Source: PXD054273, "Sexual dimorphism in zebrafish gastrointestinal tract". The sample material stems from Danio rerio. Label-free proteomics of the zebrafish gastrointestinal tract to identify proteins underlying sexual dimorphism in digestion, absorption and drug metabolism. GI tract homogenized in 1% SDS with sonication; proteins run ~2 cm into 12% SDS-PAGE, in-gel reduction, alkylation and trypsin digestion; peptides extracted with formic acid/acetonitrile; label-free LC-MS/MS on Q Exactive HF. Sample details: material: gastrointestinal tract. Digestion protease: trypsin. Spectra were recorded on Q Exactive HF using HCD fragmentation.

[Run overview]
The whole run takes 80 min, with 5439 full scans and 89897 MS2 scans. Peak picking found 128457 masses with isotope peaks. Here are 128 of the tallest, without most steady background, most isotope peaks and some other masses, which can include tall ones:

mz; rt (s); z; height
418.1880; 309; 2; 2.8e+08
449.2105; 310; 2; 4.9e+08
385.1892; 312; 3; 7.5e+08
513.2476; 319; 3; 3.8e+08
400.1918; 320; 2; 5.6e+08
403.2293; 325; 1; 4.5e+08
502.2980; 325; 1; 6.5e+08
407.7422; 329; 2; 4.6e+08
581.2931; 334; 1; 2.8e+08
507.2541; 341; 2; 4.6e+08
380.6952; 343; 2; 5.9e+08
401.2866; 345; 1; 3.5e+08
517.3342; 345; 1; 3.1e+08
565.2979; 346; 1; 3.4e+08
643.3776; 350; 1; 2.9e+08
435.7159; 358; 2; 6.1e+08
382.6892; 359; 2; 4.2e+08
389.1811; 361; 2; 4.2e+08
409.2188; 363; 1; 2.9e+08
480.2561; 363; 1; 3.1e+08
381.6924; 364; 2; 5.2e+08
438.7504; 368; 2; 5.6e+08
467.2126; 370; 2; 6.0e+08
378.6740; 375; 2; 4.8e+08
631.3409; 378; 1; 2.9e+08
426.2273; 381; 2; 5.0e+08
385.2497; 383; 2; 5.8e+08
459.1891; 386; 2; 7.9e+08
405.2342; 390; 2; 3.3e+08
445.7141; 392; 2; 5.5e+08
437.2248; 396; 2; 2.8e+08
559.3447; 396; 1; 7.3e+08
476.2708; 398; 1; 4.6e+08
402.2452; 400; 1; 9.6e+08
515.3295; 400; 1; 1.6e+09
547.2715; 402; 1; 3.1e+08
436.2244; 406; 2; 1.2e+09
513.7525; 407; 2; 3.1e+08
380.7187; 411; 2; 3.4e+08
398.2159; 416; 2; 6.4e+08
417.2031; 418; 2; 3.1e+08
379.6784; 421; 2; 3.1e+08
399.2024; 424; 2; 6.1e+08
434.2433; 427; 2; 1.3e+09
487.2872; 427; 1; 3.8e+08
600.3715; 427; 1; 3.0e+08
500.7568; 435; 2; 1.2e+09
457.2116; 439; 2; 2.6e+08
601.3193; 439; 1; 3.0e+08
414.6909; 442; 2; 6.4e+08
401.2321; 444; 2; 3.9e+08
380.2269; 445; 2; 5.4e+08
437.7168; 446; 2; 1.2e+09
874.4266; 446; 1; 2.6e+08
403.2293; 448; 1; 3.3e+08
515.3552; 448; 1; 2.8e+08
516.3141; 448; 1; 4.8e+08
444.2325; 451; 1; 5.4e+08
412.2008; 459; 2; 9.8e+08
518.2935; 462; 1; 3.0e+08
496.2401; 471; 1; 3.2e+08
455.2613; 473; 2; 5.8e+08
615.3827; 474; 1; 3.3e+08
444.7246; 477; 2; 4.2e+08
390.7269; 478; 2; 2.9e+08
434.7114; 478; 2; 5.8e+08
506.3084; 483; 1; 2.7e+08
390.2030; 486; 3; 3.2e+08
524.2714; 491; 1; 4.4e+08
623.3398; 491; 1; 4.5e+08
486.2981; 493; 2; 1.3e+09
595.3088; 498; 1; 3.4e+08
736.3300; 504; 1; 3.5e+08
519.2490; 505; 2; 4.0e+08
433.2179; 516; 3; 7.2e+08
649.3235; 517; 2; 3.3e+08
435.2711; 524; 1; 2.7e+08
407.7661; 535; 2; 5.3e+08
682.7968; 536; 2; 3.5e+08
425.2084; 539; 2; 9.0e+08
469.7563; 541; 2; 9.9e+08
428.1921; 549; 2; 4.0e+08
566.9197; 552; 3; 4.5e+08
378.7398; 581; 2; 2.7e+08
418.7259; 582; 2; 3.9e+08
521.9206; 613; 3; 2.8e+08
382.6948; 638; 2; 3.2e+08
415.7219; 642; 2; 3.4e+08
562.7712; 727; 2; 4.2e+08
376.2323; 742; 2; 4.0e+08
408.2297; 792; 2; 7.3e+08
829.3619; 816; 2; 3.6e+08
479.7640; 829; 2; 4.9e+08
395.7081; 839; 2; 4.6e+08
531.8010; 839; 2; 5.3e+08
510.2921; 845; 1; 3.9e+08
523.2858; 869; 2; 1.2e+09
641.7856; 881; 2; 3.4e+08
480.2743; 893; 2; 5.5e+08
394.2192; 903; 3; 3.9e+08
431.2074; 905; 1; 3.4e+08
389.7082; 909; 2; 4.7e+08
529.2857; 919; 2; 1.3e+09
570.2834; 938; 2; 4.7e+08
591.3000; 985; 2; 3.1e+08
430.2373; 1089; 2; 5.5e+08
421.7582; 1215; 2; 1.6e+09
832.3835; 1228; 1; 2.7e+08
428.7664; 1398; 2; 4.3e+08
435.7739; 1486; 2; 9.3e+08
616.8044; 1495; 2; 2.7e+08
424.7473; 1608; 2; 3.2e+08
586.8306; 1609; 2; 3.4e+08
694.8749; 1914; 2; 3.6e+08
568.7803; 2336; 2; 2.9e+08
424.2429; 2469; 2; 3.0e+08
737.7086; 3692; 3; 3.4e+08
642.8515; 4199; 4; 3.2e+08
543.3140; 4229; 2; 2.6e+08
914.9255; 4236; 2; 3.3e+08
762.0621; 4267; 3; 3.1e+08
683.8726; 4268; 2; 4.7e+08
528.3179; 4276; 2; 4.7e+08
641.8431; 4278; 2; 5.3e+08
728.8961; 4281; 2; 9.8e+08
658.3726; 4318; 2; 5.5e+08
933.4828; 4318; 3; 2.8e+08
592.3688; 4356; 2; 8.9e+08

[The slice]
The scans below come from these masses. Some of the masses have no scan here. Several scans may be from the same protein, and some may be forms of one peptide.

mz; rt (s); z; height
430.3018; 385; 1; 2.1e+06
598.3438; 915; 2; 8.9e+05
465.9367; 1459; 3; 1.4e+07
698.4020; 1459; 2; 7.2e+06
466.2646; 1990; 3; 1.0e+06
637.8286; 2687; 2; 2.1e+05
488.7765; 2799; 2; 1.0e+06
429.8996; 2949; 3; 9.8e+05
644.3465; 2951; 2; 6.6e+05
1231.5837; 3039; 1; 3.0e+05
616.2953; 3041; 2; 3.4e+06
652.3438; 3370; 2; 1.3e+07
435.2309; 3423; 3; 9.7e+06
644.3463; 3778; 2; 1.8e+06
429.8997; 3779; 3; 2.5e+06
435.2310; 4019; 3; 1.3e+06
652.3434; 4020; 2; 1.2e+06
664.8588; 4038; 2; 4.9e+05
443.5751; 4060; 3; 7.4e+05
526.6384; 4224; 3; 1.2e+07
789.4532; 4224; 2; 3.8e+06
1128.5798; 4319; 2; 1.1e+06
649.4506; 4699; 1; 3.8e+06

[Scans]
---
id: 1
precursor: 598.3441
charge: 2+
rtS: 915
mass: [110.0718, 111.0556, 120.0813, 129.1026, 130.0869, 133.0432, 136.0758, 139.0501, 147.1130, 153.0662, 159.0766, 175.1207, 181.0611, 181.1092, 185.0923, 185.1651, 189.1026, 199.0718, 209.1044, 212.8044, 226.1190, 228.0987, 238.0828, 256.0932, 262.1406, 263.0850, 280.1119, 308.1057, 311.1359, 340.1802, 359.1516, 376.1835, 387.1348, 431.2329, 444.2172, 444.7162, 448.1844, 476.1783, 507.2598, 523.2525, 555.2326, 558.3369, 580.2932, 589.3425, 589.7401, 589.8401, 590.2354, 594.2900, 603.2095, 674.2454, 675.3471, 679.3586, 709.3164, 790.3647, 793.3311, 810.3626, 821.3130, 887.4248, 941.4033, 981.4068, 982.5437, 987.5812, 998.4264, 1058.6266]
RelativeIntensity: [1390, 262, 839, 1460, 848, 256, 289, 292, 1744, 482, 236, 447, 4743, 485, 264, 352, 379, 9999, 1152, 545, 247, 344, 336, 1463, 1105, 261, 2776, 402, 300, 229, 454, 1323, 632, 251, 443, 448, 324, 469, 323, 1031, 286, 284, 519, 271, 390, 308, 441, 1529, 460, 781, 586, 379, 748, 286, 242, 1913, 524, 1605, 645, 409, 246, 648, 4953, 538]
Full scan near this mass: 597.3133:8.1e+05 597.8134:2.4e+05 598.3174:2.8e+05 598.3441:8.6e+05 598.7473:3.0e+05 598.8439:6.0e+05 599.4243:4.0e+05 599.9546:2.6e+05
Candidates:
  HANSAVVLSAVK, 0.60
Fragment annotation: 110.0718 immonium H | 129.1026 y1-H2O | 130.0869 y1-NH3 | 147.1130 y1 | 181.1092 a2 | 209.1044 b2 | 340.1802 b7^2 | 431.2329 b9-H2O^2 | 580.2932 b6 | 589.3425 p-H2O^2 | 589.8401 p-NH3^2 | 679.3586 b7 | 987.5812 y10 | 1058.6266 y11

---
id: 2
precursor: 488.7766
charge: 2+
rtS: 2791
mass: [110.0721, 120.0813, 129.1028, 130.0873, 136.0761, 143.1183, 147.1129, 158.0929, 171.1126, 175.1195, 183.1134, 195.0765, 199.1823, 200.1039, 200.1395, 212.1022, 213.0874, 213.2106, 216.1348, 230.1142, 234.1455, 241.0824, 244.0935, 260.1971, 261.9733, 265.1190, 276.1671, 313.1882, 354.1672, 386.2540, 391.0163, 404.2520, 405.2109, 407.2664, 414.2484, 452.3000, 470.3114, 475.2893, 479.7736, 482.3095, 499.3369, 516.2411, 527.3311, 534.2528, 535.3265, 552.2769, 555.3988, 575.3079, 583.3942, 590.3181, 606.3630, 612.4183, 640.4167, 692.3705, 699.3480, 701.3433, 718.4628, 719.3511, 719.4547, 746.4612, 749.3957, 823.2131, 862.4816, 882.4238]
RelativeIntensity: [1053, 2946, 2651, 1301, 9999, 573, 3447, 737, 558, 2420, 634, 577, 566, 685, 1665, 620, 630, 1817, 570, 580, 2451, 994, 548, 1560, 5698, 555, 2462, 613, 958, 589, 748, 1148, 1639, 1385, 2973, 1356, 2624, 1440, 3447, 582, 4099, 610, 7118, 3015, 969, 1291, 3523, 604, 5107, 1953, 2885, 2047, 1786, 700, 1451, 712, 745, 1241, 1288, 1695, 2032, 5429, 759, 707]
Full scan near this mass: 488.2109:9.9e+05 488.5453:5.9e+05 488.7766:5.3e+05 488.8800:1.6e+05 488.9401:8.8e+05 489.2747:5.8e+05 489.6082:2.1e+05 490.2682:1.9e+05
Candidates:
  QELAQFLK, 0.99
Fragment annotation: 120.0813 immonium F | 129.1028 y1-H2O | 130.0873 y1-NH3 | 147.1129 y1 | 230.1142 a2 | 241.0824 b2-NH3 | 260.1971 y2 | 313.1882 LAQ internal | 354.1672 b3-NH3 | 407.2664 y3 | 479.7736 p-H2O^2 | 535.3265 y4 | 552.2769 b5-H2O | 606.3630 y5 | 699.3480 b6-H2O | 719.4547 y6
Looks chimeric with: RLISLYEDAGISK [z=3] - 234.1455 y2 | 404.2520 y4 | 470.3114 b4 | 475.2893 y5 | 583.3942 b5 | 590.3181 y6 | 746.4612 b6 | 882.4238 y8

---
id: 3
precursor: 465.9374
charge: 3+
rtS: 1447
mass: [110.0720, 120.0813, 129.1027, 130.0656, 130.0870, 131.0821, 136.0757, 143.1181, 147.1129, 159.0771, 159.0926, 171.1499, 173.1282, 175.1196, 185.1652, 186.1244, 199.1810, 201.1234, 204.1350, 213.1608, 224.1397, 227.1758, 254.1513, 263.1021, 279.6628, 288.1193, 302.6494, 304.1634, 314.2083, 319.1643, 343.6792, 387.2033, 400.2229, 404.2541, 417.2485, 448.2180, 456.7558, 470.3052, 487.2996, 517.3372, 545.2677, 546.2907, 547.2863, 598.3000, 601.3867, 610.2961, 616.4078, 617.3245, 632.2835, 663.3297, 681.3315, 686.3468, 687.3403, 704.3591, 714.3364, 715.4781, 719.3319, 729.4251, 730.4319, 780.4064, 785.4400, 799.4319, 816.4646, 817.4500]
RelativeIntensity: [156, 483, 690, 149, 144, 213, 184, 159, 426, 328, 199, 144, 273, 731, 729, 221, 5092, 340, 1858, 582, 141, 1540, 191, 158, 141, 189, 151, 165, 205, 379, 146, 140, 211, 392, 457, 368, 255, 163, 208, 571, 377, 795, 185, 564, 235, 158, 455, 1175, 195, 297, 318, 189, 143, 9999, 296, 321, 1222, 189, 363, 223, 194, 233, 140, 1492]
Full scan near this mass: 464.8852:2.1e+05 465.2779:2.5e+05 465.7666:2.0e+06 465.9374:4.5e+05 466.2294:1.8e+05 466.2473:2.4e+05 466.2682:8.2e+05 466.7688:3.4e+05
Candidates:
  LSHANSAVVLSAVK, 0.90
Fragment annotation: 110.0720 immonium H | 129.1027 y1-H2O | 130.0870 y1-NH3 | 147.1129 y1 | 173.1282 a2 | 201.1234 b2 | 404.2541 y4 | 517.3372 y5 | 610.2961 b6 | 616.4078 y6 | 663.3297 b7-H2O | 681.3315 b7 | 715.4781 y7 | 780.4064 b8

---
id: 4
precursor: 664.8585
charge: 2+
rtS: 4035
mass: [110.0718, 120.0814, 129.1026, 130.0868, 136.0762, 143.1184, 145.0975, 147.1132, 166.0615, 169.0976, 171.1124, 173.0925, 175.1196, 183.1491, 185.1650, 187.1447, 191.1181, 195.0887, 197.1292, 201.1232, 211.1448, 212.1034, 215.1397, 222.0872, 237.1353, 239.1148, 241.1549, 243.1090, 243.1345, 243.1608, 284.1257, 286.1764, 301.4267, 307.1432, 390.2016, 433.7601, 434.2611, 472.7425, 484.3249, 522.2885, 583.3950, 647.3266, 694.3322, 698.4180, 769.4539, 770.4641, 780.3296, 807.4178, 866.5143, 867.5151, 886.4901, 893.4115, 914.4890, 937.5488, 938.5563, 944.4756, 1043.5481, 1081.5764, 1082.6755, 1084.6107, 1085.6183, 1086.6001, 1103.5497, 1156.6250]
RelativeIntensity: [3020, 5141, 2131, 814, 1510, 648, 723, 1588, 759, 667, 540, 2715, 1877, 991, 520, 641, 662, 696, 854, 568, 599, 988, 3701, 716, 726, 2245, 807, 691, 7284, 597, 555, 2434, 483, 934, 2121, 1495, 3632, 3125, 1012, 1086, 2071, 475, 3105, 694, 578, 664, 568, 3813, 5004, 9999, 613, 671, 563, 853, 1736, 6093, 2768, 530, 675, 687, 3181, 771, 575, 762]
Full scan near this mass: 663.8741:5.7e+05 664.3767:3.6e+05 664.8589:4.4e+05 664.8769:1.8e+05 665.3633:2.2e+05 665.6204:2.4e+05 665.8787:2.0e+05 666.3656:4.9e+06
Candidates:
  TAIVHLFE[+57.0215]WR, 0.70
Fragment annotation: 110.0718 immonium H | 120.0814 immonium F | 145.0975 a2 | 173.0925 b2 | 175.1196 y1 | 286.1764 b3 | 472.7425 y6^2 | 694.3322 y4 | 807.4178 y5 | 944.4756 y6 | 1043.5481 y7 | 1156.6250 y8

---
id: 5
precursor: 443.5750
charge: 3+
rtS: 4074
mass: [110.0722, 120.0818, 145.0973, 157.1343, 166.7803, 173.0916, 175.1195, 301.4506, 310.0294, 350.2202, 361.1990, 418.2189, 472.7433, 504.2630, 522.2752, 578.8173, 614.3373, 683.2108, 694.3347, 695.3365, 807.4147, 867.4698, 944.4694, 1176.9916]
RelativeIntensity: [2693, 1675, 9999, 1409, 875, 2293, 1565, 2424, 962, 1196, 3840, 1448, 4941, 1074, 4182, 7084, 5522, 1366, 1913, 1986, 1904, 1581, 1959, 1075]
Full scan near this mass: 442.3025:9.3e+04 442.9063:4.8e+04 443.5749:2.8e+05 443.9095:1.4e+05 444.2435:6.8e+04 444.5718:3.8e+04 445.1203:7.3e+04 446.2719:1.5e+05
Candidates:
  TAIVHLFE[+57.0215]WR, 0.70
Fragment annotation: 110.0722 immonium H | 120.0818 immonium F | 145.0973 a2 | 173.0916 b2 | 175.1195 y1 | 350.2202 IVH internal | 361.1990 y2 | 472.7433 y6^2 | 522.2752 y7^2 | 578.8173 y8^2 | 614.3373 y9^2 | 694.3347 y4 | 807.4147 y5 | 944.4694 y6

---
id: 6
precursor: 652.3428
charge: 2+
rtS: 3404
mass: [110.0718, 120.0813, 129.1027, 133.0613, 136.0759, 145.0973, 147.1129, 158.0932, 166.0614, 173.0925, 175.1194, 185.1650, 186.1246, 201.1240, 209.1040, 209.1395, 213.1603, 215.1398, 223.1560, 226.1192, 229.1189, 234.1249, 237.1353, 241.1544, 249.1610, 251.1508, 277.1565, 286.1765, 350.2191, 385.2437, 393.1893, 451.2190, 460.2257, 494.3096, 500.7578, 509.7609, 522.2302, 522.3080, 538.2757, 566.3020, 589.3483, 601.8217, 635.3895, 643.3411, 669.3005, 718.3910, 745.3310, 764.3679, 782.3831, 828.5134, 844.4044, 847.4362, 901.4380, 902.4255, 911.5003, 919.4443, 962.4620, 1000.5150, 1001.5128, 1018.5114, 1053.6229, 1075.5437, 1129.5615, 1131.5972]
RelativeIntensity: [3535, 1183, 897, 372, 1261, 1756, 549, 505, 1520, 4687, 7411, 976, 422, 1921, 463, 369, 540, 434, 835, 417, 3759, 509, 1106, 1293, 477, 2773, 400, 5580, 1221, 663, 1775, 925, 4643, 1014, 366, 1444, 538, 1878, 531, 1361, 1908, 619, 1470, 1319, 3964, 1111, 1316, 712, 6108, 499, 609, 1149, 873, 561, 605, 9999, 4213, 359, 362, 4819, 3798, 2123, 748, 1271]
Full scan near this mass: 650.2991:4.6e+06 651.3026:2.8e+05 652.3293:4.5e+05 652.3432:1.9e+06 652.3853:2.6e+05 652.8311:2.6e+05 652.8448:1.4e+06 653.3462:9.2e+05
Candidates:
  TAIVHLFEW[+31.9898]R, 0.90
Fragment annotation: 110.0718 immonium H | 120.0813 immonium F | 145.0973 a2 | 158.0932 y1-NH3 | 173.0925 b2 | 175.1194 y1 | 185.1650 IV-CO internal | 209.1395 VH-CO internal | 213.1603 IV internal | 223.1560 HL-CO internal | 237.1353 VH internal | 251.1508 HL internal | 286.1765 b3 | 350.2191 IVH internal | 385.2437 b4 | 393.1893 y2 | 451.2190 y6-H2O^2 | 460.2257 y6^2 | 494.3096 a5 | 500.7578 y7-H2O^2 | 509.7609 y7^2 | 522.2302 y3 | 522.3080 b5 | 566.3020 y8^2 | 601.8217 y9^2 | 635.3895 b6 | 643.3411 p-H2O^2 | 669.3005 y4 | 764.3679 y5-H2O | 782.3831 y5 | 901.4380 y6-H2O | 902.4255 y6-NH3 | 911.5003 b8 | 919.4443 y6 | 1018.5114 y7 | 1129.5615 b9 | 1131.5972 y8

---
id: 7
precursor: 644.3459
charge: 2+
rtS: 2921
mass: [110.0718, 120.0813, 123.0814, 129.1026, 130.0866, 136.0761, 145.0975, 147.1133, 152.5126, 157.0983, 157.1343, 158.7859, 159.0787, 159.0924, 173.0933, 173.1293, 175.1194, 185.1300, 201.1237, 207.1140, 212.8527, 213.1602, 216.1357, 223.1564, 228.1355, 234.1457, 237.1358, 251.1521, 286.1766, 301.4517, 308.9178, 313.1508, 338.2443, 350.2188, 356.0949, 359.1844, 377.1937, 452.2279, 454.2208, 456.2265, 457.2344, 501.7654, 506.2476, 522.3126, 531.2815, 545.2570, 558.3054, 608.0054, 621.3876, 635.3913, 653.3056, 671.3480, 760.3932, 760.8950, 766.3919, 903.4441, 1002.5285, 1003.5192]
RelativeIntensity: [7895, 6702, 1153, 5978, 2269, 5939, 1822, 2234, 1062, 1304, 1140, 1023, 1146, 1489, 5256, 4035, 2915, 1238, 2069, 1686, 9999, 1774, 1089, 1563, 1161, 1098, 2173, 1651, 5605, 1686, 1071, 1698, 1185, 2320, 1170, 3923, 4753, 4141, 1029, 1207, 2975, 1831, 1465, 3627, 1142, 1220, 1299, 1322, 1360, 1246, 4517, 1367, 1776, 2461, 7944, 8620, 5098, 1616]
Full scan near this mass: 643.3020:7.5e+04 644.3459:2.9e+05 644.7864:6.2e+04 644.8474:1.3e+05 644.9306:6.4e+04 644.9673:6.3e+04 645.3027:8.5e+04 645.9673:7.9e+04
Against scan 6, the neutral mass is about 15.99 Da lighter. Shared peaks include that scan's b2, b3, b5, b6 and y1. Shifted by that mass, divided by the ion's charge: that scan's y2 to 377.1937, y4 to 653.3056, y5 to 766.3919, y6 to 903.4441, y6^2 to 452.2279.
Candidates:
  TAIVHLFEW[+15.9949]R, 0.90
Fragment annotation: 110.0718 immonium H | 120.0813 immonium F | 145.0975 a2 | 157.1343 AI-CO internal | 159.0924 immonium W | 173.0933 b2 | 175.1194 y1 | 185.1300 AI internal | 213.1602 IV internal | 223.1564 HL-CO internal | 237.1358 VH internal | 251.1521 HL internal | 286.1766 b3 | 350.2188 IVH internal | 359.1844 y2-H2O | 377.1937 y2 | 452.2279 y6^2 | 501.7654 y7^2 | 522.3126 b5 | 558.3054 y8^2 | 635.3913 b6 | 653.3056 y4 | 766.3919 y5 | 903.4441 y6 | 1002.5285 y7

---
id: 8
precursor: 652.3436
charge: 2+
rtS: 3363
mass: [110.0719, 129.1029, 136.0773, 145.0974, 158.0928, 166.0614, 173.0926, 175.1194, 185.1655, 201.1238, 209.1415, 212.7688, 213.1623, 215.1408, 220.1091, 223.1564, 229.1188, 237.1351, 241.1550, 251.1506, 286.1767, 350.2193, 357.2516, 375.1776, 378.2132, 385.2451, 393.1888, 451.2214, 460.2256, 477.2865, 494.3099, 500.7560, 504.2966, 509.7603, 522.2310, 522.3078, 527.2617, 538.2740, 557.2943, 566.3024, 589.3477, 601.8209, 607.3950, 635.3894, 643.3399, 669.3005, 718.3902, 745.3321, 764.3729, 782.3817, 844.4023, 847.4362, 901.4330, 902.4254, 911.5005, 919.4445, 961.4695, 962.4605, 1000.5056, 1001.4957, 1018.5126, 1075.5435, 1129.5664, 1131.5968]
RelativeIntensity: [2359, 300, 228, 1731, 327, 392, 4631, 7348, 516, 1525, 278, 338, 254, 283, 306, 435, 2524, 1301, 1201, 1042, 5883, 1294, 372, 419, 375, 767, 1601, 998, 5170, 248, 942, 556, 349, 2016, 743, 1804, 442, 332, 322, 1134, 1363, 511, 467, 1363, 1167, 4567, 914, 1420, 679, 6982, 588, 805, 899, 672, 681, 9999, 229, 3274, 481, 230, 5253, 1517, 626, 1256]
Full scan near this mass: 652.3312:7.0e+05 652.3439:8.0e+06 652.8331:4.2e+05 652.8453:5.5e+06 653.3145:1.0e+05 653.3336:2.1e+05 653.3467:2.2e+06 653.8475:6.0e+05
Same precursor as scan 6. The peaks in common include scan 6's y5, y6, y6^2, y7, y7^2, y8, y8^2 and y9^2.
Candidates:
  TAIVHLFEW[+31.9898]R, 0.90
Fragment annotation: 110.0719 immonium H | 145.0974 a2 | 158.0928 y1-NH3 | 173.0926 b2 | 175.1194 y1 | 185.1655 IV-CO internal | 209.1415 VH-CO internal | 213.1623 IV internal | 223.1564 HL-CO internal | 237.1351 VH internal | 251.1506 HL internal | 286.1767 b3 | 350.2193 IVH internal | 357.2516 a4 | 375.1776 y2-H2O | 385.2451 b4 | 393.1888 y2 | 451.2214 y6-H2O^2 | 460.2256 y6^2 | 494.3099 a5 | 500.7560 y7-H2O^2 | 504.2966 b5-H2O | 509.7603 y7^2 | 522.2310 y3 | 522.3078 b5 | 527.2617 HLFE internal | 557.2943 y8-H2O^2 | 566.3024 y8^2 | 601.8209 y9^2 | 607.3950 a6 | 635.3894 b6 | 643.3399 p-H2O^2 | 669.3005 y4 | 764.3729 y5-H2O | 782.3817 y5 | 901.4330 y6-H2O | 902.4254 y6-NH3 | 911.5005 b8 | 919.4445 y6 | 1000.5056 y7-H2O | 1018.5126 y7 | 1129.5664 b9 | 1131.5968 y8

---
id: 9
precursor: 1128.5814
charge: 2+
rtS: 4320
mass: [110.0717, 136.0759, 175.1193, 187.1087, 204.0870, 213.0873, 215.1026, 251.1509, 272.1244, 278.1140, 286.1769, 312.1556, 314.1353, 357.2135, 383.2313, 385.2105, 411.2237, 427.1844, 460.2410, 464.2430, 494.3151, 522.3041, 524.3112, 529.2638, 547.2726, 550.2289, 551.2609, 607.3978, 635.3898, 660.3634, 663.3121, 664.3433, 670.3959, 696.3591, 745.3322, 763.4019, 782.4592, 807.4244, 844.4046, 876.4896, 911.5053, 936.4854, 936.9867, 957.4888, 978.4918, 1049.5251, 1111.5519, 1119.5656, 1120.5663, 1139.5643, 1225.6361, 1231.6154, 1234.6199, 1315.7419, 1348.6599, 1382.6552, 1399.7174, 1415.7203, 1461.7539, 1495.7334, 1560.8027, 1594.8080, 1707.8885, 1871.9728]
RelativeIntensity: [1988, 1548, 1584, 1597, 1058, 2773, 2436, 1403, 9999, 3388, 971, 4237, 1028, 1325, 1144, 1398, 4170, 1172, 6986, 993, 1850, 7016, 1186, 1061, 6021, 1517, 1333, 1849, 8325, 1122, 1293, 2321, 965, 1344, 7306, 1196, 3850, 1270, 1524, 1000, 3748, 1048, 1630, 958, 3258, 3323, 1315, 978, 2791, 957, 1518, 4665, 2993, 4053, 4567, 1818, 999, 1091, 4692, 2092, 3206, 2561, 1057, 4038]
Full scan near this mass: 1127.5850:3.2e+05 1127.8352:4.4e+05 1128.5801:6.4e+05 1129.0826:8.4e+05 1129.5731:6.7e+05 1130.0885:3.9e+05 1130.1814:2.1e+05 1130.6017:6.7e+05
Candidates:
  DVGLPDVVINNAAGNFISPSEK, 0.99
Fragment annotation: 187.1087 a2 | 215.1026 b2 | 272.1244 b3 | 312.1556 PDV internal | 314.1353 PSE internal | 357.2135 a4 | 385.2105 b4 | 411.2237 PDVV internal | 460.2410 y4 | 464.2430 b5-H2O | 524.3112 PDVVI internal | 529.2638 y5-H2O | 547.2726 y5 | 660.3634 y6 | 696.3591 b7 | 807.4244 y7 | 936.4854 y18^2 | 936.9867 y18^2 13C | 978.4918 y9 | 1049.5251 y10 | 1119.5656 p-H2O^2 | 1120.5663 y11 | 1234.6199 y12 | 1348.6599 y13 | 1461.7539 y14 | 1560.8027 y15 | 1871.9728 y18

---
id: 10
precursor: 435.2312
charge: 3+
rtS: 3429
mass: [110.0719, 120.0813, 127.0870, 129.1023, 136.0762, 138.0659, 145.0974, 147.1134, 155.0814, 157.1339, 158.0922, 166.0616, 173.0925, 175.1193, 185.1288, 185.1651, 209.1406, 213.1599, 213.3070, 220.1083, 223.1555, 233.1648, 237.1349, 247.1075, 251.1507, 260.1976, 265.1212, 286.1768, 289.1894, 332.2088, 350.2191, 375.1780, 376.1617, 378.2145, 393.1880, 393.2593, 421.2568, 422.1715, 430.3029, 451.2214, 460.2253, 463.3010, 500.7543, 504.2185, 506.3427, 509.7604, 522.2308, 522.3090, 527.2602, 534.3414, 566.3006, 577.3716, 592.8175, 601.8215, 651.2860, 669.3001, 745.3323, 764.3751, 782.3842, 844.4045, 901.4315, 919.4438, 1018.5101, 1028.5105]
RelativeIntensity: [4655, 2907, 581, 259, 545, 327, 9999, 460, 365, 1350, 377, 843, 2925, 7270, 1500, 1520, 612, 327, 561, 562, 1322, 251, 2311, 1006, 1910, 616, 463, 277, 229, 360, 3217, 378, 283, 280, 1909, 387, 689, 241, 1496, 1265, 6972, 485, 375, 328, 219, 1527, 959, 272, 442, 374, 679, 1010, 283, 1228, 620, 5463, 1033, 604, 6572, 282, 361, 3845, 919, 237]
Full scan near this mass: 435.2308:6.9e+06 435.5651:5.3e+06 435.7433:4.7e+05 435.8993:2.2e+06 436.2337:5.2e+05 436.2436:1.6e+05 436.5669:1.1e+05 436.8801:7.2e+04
Same neutral mass as scan 6, at another charge and at about the same time. Shared peaks include that scan's y4, y5, y6, y6^2, y7, y7^2, y8^2 and y9^2.
Candidates:
  TAIVHLFEW[+31.9898]R, 0.90
Fragment annotation: 110.0719 immonium H | 120.0813 immonium F | 145.0974 a2 | 155.0814 b2-H2O | 157.1339 AI-CO internal | 158.0922 y1-NH3 | 173.0925 b2 | 175.1193 y1 | 185.1288 AI internal | 185.1651 IV-CO internal | 209.1406 VH-CO internal | 213.1599 IV internal | 223.1555 HL-CO internal | 237.1349 VH internal | 251.1507 HL internal | 286.1768 b3 | 350.2191 IVH internal | 375.1780 y2-H2O | 376.1617 y2-NH3 | 393.1880 y2 | 421.2568 AIVH internal | 451.2214 y6-H2O^2 | 460.2253 y6^2 | 463.3010 IVHL internal | 500.7543 y7-H2O^2 | 504.2185 y3-H2O | 509.7604 y7^2 | 522.2308 y3 | 522.3090 b5 | 527.2602 HLFE internal | 566.3006 y8^2 | 592.8175 y9-H2O^2 | 601.8215 y9^2 | 651.2860 y4-H2O | 669.3001 y4 | 764.3751 y5-H2O | 782.3842 y5 | 901.4315 y6-H2O | 919.4438 y6 | 1018.5101 y7

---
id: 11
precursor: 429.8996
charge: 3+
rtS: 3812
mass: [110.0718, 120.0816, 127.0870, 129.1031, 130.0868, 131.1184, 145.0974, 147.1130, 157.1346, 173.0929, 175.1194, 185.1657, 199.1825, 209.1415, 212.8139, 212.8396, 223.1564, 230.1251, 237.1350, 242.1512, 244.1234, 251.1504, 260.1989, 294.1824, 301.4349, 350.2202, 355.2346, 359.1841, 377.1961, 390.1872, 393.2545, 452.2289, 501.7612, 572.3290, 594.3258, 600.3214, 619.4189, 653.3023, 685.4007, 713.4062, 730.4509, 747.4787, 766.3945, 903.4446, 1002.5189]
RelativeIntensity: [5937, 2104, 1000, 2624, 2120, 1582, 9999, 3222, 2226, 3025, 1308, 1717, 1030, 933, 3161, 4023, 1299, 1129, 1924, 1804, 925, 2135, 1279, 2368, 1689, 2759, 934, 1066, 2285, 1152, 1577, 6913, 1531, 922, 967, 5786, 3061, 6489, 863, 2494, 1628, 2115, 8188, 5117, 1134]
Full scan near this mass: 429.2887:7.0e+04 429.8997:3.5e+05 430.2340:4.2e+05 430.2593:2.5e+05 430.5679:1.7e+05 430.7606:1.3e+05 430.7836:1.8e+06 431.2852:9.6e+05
Same neutral mass as scan 7, in a different charge state, but 15 min later. Shared peaks include scan 7's y1, y2, y4, y5, y6, y6^2, y7 and y7^2.
Candidates:
  TAIVHLFEW[+15.9949]R, 0.90
Fragment annotation: 110.0718 immonium H | 120.0816 immonium F | 145.0974 a2 | 173.0929 b2 | 175.1194 y1 | 209.1415 VH-CO internal | 223.1564 HL-CO internal | 237.1350 VH internal | 251.1504 HL internal | 350.2202 IVH internal | 359.1841 y2-H2O | 377.1961 y2 | 452.2289 y6^2 | 501.7612 y7^2 | 653.3023 y4 | 766.3945 y5 | 903.4446 y6 | 1002.5189 y7

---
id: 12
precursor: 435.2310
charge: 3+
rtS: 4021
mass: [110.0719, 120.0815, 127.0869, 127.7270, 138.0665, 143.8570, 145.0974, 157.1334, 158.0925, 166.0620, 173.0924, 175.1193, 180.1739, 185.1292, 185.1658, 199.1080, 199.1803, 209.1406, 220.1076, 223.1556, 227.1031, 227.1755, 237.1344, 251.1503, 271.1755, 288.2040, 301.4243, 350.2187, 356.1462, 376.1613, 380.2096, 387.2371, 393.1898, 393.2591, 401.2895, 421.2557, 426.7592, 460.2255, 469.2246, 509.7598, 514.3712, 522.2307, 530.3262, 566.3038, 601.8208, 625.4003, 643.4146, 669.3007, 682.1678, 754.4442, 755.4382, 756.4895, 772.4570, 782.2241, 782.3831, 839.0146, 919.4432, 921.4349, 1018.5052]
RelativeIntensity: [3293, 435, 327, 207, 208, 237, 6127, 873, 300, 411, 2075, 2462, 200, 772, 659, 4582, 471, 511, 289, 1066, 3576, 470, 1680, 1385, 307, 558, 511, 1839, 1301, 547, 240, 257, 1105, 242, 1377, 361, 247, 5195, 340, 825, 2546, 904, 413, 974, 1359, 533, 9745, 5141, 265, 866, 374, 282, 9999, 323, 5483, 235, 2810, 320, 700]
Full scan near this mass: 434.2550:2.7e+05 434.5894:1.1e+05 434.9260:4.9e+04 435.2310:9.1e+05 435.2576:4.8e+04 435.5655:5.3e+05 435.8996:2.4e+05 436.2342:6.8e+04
Same neutral mass as scan 6, at another charge, but 10 min later. The peaks in common include scan 6's y4, y5, y6, y6^2, y7, y7^2, y8^2 and y9^2.
Candidates:
  TAIVHLFEW[+31.9898]R, 0.90
Fragment annotation: 110.0719 immonium H | 120.0815 immonium F | 145.0974 a2 | 157.1334 AI-CO internal | 158.0925 y1-NH3 | 173.0924 b2 | 175.1193 y1 | 185.1292 AI internal | 209.1406 VH-CO internal | 223.1556 HL-CO internal | 237.1344 VH internal | 251.1503 HL internal | 350.2187 IVH internal | 376.1613 y2-NH3 | 393.1898 y2 | 421.2557 AIVH internal | 460.2255 y6^2 | 509.7598 y7^2 | 522.2307 y3 | 566.3038 y8^2 | 601.8208 y9^2 | 669.3007 y4 | 782.3831 y5 | 919.4432 y6 | 1018.5052 y7

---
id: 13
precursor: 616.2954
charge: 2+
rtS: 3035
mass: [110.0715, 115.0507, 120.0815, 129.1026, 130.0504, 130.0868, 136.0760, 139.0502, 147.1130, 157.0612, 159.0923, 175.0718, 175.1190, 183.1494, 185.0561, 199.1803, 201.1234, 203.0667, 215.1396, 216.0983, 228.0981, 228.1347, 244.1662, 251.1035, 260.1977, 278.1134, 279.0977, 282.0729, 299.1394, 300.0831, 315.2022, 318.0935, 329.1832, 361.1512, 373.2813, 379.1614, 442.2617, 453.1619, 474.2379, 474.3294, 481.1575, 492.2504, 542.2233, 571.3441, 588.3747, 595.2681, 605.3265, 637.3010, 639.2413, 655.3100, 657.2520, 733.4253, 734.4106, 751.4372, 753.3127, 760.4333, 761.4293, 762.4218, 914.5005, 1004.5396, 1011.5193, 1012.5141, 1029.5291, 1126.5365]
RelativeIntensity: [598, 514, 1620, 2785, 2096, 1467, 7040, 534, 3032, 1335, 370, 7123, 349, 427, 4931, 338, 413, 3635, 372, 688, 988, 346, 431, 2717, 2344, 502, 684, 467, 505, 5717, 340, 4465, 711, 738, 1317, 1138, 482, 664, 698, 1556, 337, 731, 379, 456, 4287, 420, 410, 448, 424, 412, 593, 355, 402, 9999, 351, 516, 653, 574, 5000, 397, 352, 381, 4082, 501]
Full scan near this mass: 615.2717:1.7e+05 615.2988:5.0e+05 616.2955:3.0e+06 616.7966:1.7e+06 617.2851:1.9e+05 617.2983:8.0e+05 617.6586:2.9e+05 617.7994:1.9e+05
Candidates:
  DSDYYNTLLK, 0.99
Fragment annotation: 129.1026 y1-H2O | 130.0868 y1-NH3 | 136.0760 immonium Y | 147.1130 y1 | 175.0718 a2 | 185.0561 b2-H2O | 203.0667 b2 | 215.1396 TL internal | 216.0983 NT internal | 251.1035 DY-CO internal | 260.1977 y2 | 278.1134 YN internal | 279.0977 DY internal | 300.0831 b3-H2O | 318.0935 b3 | 329.1832 NTL internal | 361.1512 YNT-H2O internal | 373.2813 y3 | 379.1614 YNT internal | 453.1619 a4 | 474.3294 y4 | 481.1575 b4 | 542.2233 YYNT internal | 571.3441 y5-NH3 | 588.3747 y5 | 733.4253 y6-H2O | 734.4106 y6-NH3 | 751.4372 y6 | 914.5005 y7 | 1011.5193 y8-H2O | 1012.5141 y8-H2O 13C | 1029.5291 y8

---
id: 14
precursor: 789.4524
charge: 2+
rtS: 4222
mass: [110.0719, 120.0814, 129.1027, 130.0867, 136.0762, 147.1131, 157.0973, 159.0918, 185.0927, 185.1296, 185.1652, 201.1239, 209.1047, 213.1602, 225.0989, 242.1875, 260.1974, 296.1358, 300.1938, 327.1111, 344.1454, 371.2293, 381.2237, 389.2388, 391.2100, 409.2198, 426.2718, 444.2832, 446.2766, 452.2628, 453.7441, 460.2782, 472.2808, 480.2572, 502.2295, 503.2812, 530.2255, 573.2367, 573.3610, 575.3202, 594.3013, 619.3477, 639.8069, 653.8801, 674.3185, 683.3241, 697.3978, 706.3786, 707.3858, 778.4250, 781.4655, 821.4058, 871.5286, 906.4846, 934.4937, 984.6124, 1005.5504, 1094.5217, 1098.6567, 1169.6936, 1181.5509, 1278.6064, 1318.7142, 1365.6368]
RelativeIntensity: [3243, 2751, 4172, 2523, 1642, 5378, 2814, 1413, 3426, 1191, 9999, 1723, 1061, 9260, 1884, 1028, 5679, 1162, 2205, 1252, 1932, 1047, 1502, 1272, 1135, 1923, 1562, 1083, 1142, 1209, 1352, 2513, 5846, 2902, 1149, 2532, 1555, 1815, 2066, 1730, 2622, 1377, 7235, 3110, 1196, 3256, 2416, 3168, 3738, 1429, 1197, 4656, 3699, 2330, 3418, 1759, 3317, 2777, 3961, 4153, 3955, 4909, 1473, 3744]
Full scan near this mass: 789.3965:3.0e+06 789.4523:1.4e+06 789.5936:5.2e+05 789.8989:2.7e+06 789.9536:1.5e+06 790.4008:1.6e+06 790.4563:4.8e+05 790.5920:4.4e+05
Candidates:
  LASHANIAQVLAELK, 0.99
Fragment annotation: 110.0719 immonium H | 129.1027 y1-H2O | 130.0867 y1-NH3 | 147.1131 y1 | 185.1296 b2 | 242.1875 y2-H2O | 260.1974 y2 | 296.1358 ASH internal | 371.2293 y3-H2O | 381.2237 a4 | 389.2388 y3 | 391.2100 b4-H2O | 409.2198 b4 | 452.2628 a5 | 453.7441 b9^2 | 460.2782 y4 | 480.2572 b5 | 503.2812 b10^2 | 573.3610 y5 | 594.3013 b6 | 653.8801 y12^2 | 697.3978 y13^2 | 707.3858 b7 | 778.4250 b8 | 871.5286 y8 | 906.4846 b9 | 984.6124 y9 | 1005.5504 b10 | 1098.6567 y10 | 1169.6936 y11 | 1318.7142 b13

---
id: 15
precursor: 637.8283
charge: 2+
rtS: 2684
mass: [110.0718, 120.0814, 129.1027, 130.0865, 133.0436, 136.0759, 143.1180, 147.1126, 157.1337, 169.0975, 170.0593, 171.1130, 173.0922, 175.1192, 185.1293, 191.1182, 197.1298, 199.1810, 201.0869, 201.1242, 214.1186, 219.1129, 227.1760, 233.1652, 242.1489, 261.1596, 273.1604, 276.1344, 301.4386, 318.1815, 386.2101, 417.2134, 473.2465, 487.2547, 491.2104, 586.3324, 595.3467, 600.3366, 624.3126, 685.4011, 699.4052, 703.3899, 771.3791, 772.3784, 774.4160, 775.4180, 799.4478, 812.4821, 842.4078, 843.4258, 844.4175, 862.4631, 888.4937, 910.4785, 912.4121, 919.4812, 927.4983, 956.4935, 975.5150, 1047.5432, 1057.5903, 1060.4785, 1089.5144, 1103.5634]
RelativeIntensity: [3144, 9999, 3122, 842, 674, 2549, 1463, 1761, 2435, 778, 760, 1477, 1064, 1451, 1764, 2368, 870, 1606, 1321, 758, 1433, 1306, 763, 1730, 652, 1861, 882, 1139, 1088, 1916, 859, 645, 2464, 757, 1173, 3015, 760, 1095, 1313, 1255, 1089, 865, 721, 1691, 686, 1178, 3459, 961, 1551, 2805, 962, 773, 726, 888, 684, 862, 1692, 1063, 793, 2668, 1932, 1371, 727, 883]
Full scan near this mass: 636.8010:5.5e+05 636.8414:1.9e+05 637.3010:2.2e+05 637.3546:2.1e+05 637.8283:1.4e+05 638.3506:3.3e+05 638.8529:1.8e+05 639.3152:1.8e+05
Candidates:
  EAFQNVLSGGPR, 0.99
Fragment annotation: 120.0814 immonium F | 173.0922 a2 | 175.1192 y1 | 201.0869 b2 | 386.2101 y4 | 473.2465 y5 | 586.3324 y6 | 685.4011 y7 | 799.4478 y8 | 910.4785 y9-NH3 | 927.4983 y9
Looks chimeric with: AFGSTIVINPEK [z=2] - 147.1126 y1 | 219.1129 b2 | 276.1344 b3 | 487.2547 y4 | 600.3366 y5 | 699.4052 y6 | 812.4821 y7 | 1057.5903 y10

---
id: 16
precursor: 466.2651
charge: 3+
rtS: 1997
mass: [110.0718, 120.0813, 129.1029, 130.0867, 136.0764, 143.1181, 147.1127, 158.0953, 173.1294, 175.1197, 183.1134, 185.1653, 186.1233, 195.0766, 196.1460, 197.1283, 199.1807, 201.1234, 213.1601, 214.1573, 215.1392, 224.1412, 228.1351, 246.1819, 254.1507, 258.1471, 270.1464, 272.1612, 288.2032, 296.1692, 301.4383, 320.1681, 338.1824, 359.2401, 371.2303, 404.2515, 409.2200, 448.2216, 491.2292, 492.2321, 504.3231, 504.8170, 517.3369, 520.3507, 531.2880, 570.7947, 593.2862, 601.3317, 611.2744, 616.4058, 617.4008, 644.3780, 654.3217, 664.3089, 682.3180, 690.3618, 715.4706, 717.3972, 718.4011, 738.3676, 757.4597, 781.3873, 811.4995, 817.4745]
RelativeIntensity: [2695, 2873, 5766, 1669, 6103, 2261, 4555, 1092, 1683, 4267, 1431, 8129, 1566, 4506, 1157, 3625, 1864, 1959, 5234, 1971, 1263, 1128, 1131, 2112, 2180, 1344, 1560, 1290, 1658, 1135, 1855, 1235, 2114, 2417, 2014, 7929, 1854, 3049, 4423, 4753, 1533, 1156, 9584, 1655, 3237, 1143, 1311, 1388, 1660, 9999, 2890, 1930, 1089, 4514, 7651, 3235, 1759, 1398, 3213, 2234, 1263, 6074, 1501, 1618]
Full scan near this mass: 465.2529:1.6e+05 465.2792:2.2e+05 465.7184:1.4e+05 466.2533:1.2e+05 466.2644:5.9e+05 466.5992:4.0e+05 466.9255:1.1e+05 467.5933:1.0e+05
Compared with scan 3, this peptide measures about 0.98 Da heavier. The peaks in common include that scan's b2, y1, y4, y5, y6 and y7. Shifted by that mass: scan 3's b6 to 611.2744, b7 to 682.3180, b8 to 781.3873.
Candidates:
  LSHAN[+0.9840]SAVVLSAVK, 0.95
Fragment annotation: 110.0718 immonium H | 129.1029 y1-H2O | 130.0867 y1-NH3 | 147.1127 y1 | 173.1294 a2 | 183.1134 b2-H2O | 201.1234 b2 | 246.1819 y2 | 254.1507 LSA-H2O internal | 258.1471 SAV internal | 272.1612 LSA internal | 320.1681 b3-H2O | 338.1824 b3 | 371.2303 VLSA internal | 404.2515 y4 | 409.2200 b4 | 517.3369 y5 | 611.2744 b6 | 616.4058 y6 | 654.3217 a7 | 664.3089 b7-H2O | 682.3180 b7 | 715.4706 y7 | 781.3873 b8

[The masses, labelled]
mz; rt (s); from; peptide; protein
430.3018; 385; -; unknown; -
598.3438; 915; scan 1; HANSAVVLSAVK (uncertain); ap1b1, if the peptide is right
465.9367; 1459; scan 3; LSHANSAVVLSAVK; ap1b1
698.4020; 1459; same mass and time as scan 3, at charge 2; LSHANSAVVLSAVK; ap1b1
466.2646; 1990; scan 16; LSHAN[+0.9840]SAVVLSAVK; ap1b1
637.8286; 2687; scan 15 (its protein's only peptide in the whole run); EAFQNVLSGGPR; ints2 (rests on one peptide)
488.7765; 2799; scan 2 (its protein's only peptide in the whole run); QELAQFLK; si:ch211-114c12.5 (rests on one peptide)
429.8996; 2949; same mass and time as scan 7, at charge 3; TAIVHLFEW[+15.9949]R; amy2a
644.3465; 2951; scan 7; TAIVHLFEW[+15.9949]R; amy2a
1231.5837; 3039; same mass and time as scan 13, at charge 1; DSDYYNTLLK; a variant or close relative of ap1b1
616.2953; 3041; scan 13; DSDYYNTLLK; a variant or close relative of ap1b1
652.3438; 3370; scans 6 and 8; TAIVHLFEW[+31.9898]R; amy2a
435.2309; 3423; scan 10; TAIVHLFEW[+31.9898]R; amy2a
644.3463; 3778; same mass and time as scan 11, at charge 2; TAIVHLFEW[+15.9949]R; amy2a
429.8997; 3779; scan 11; TAIVHLFEW[+15.9949]R; amy2a
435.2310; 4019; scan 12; TAIVHLFEW[+31.9898]R; amy2a
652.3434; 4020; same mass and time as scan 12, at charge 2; TAIVHLFEW[+31.9898]R; amy2a
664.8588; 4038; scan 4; TAIVHLFE[+57.0215]WR (uncertain); amy2a, if the peptide is right
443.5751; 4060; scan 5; TAIVHLFE[+57.0215]WR (uncertain); amy2a, if the peptide is right
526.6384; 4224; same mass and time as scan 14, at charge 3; LASHANIAQVLAELK; a variant or close relative of ap1b1
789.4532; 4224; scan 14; LASHANIAQVLAELK; a variant or close relative of ap1b1
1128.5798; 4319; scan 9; DVGLPDVVINNAAGNFISPSEK; decr1
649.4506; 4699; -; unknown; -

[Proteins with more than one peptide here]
- Scans 3, 13, 14 and 16: 3 peptides of AP complex subunit beta (ap1b1, A0A8M2BCE3) or of its close relatives. Scan 1 may belong here too.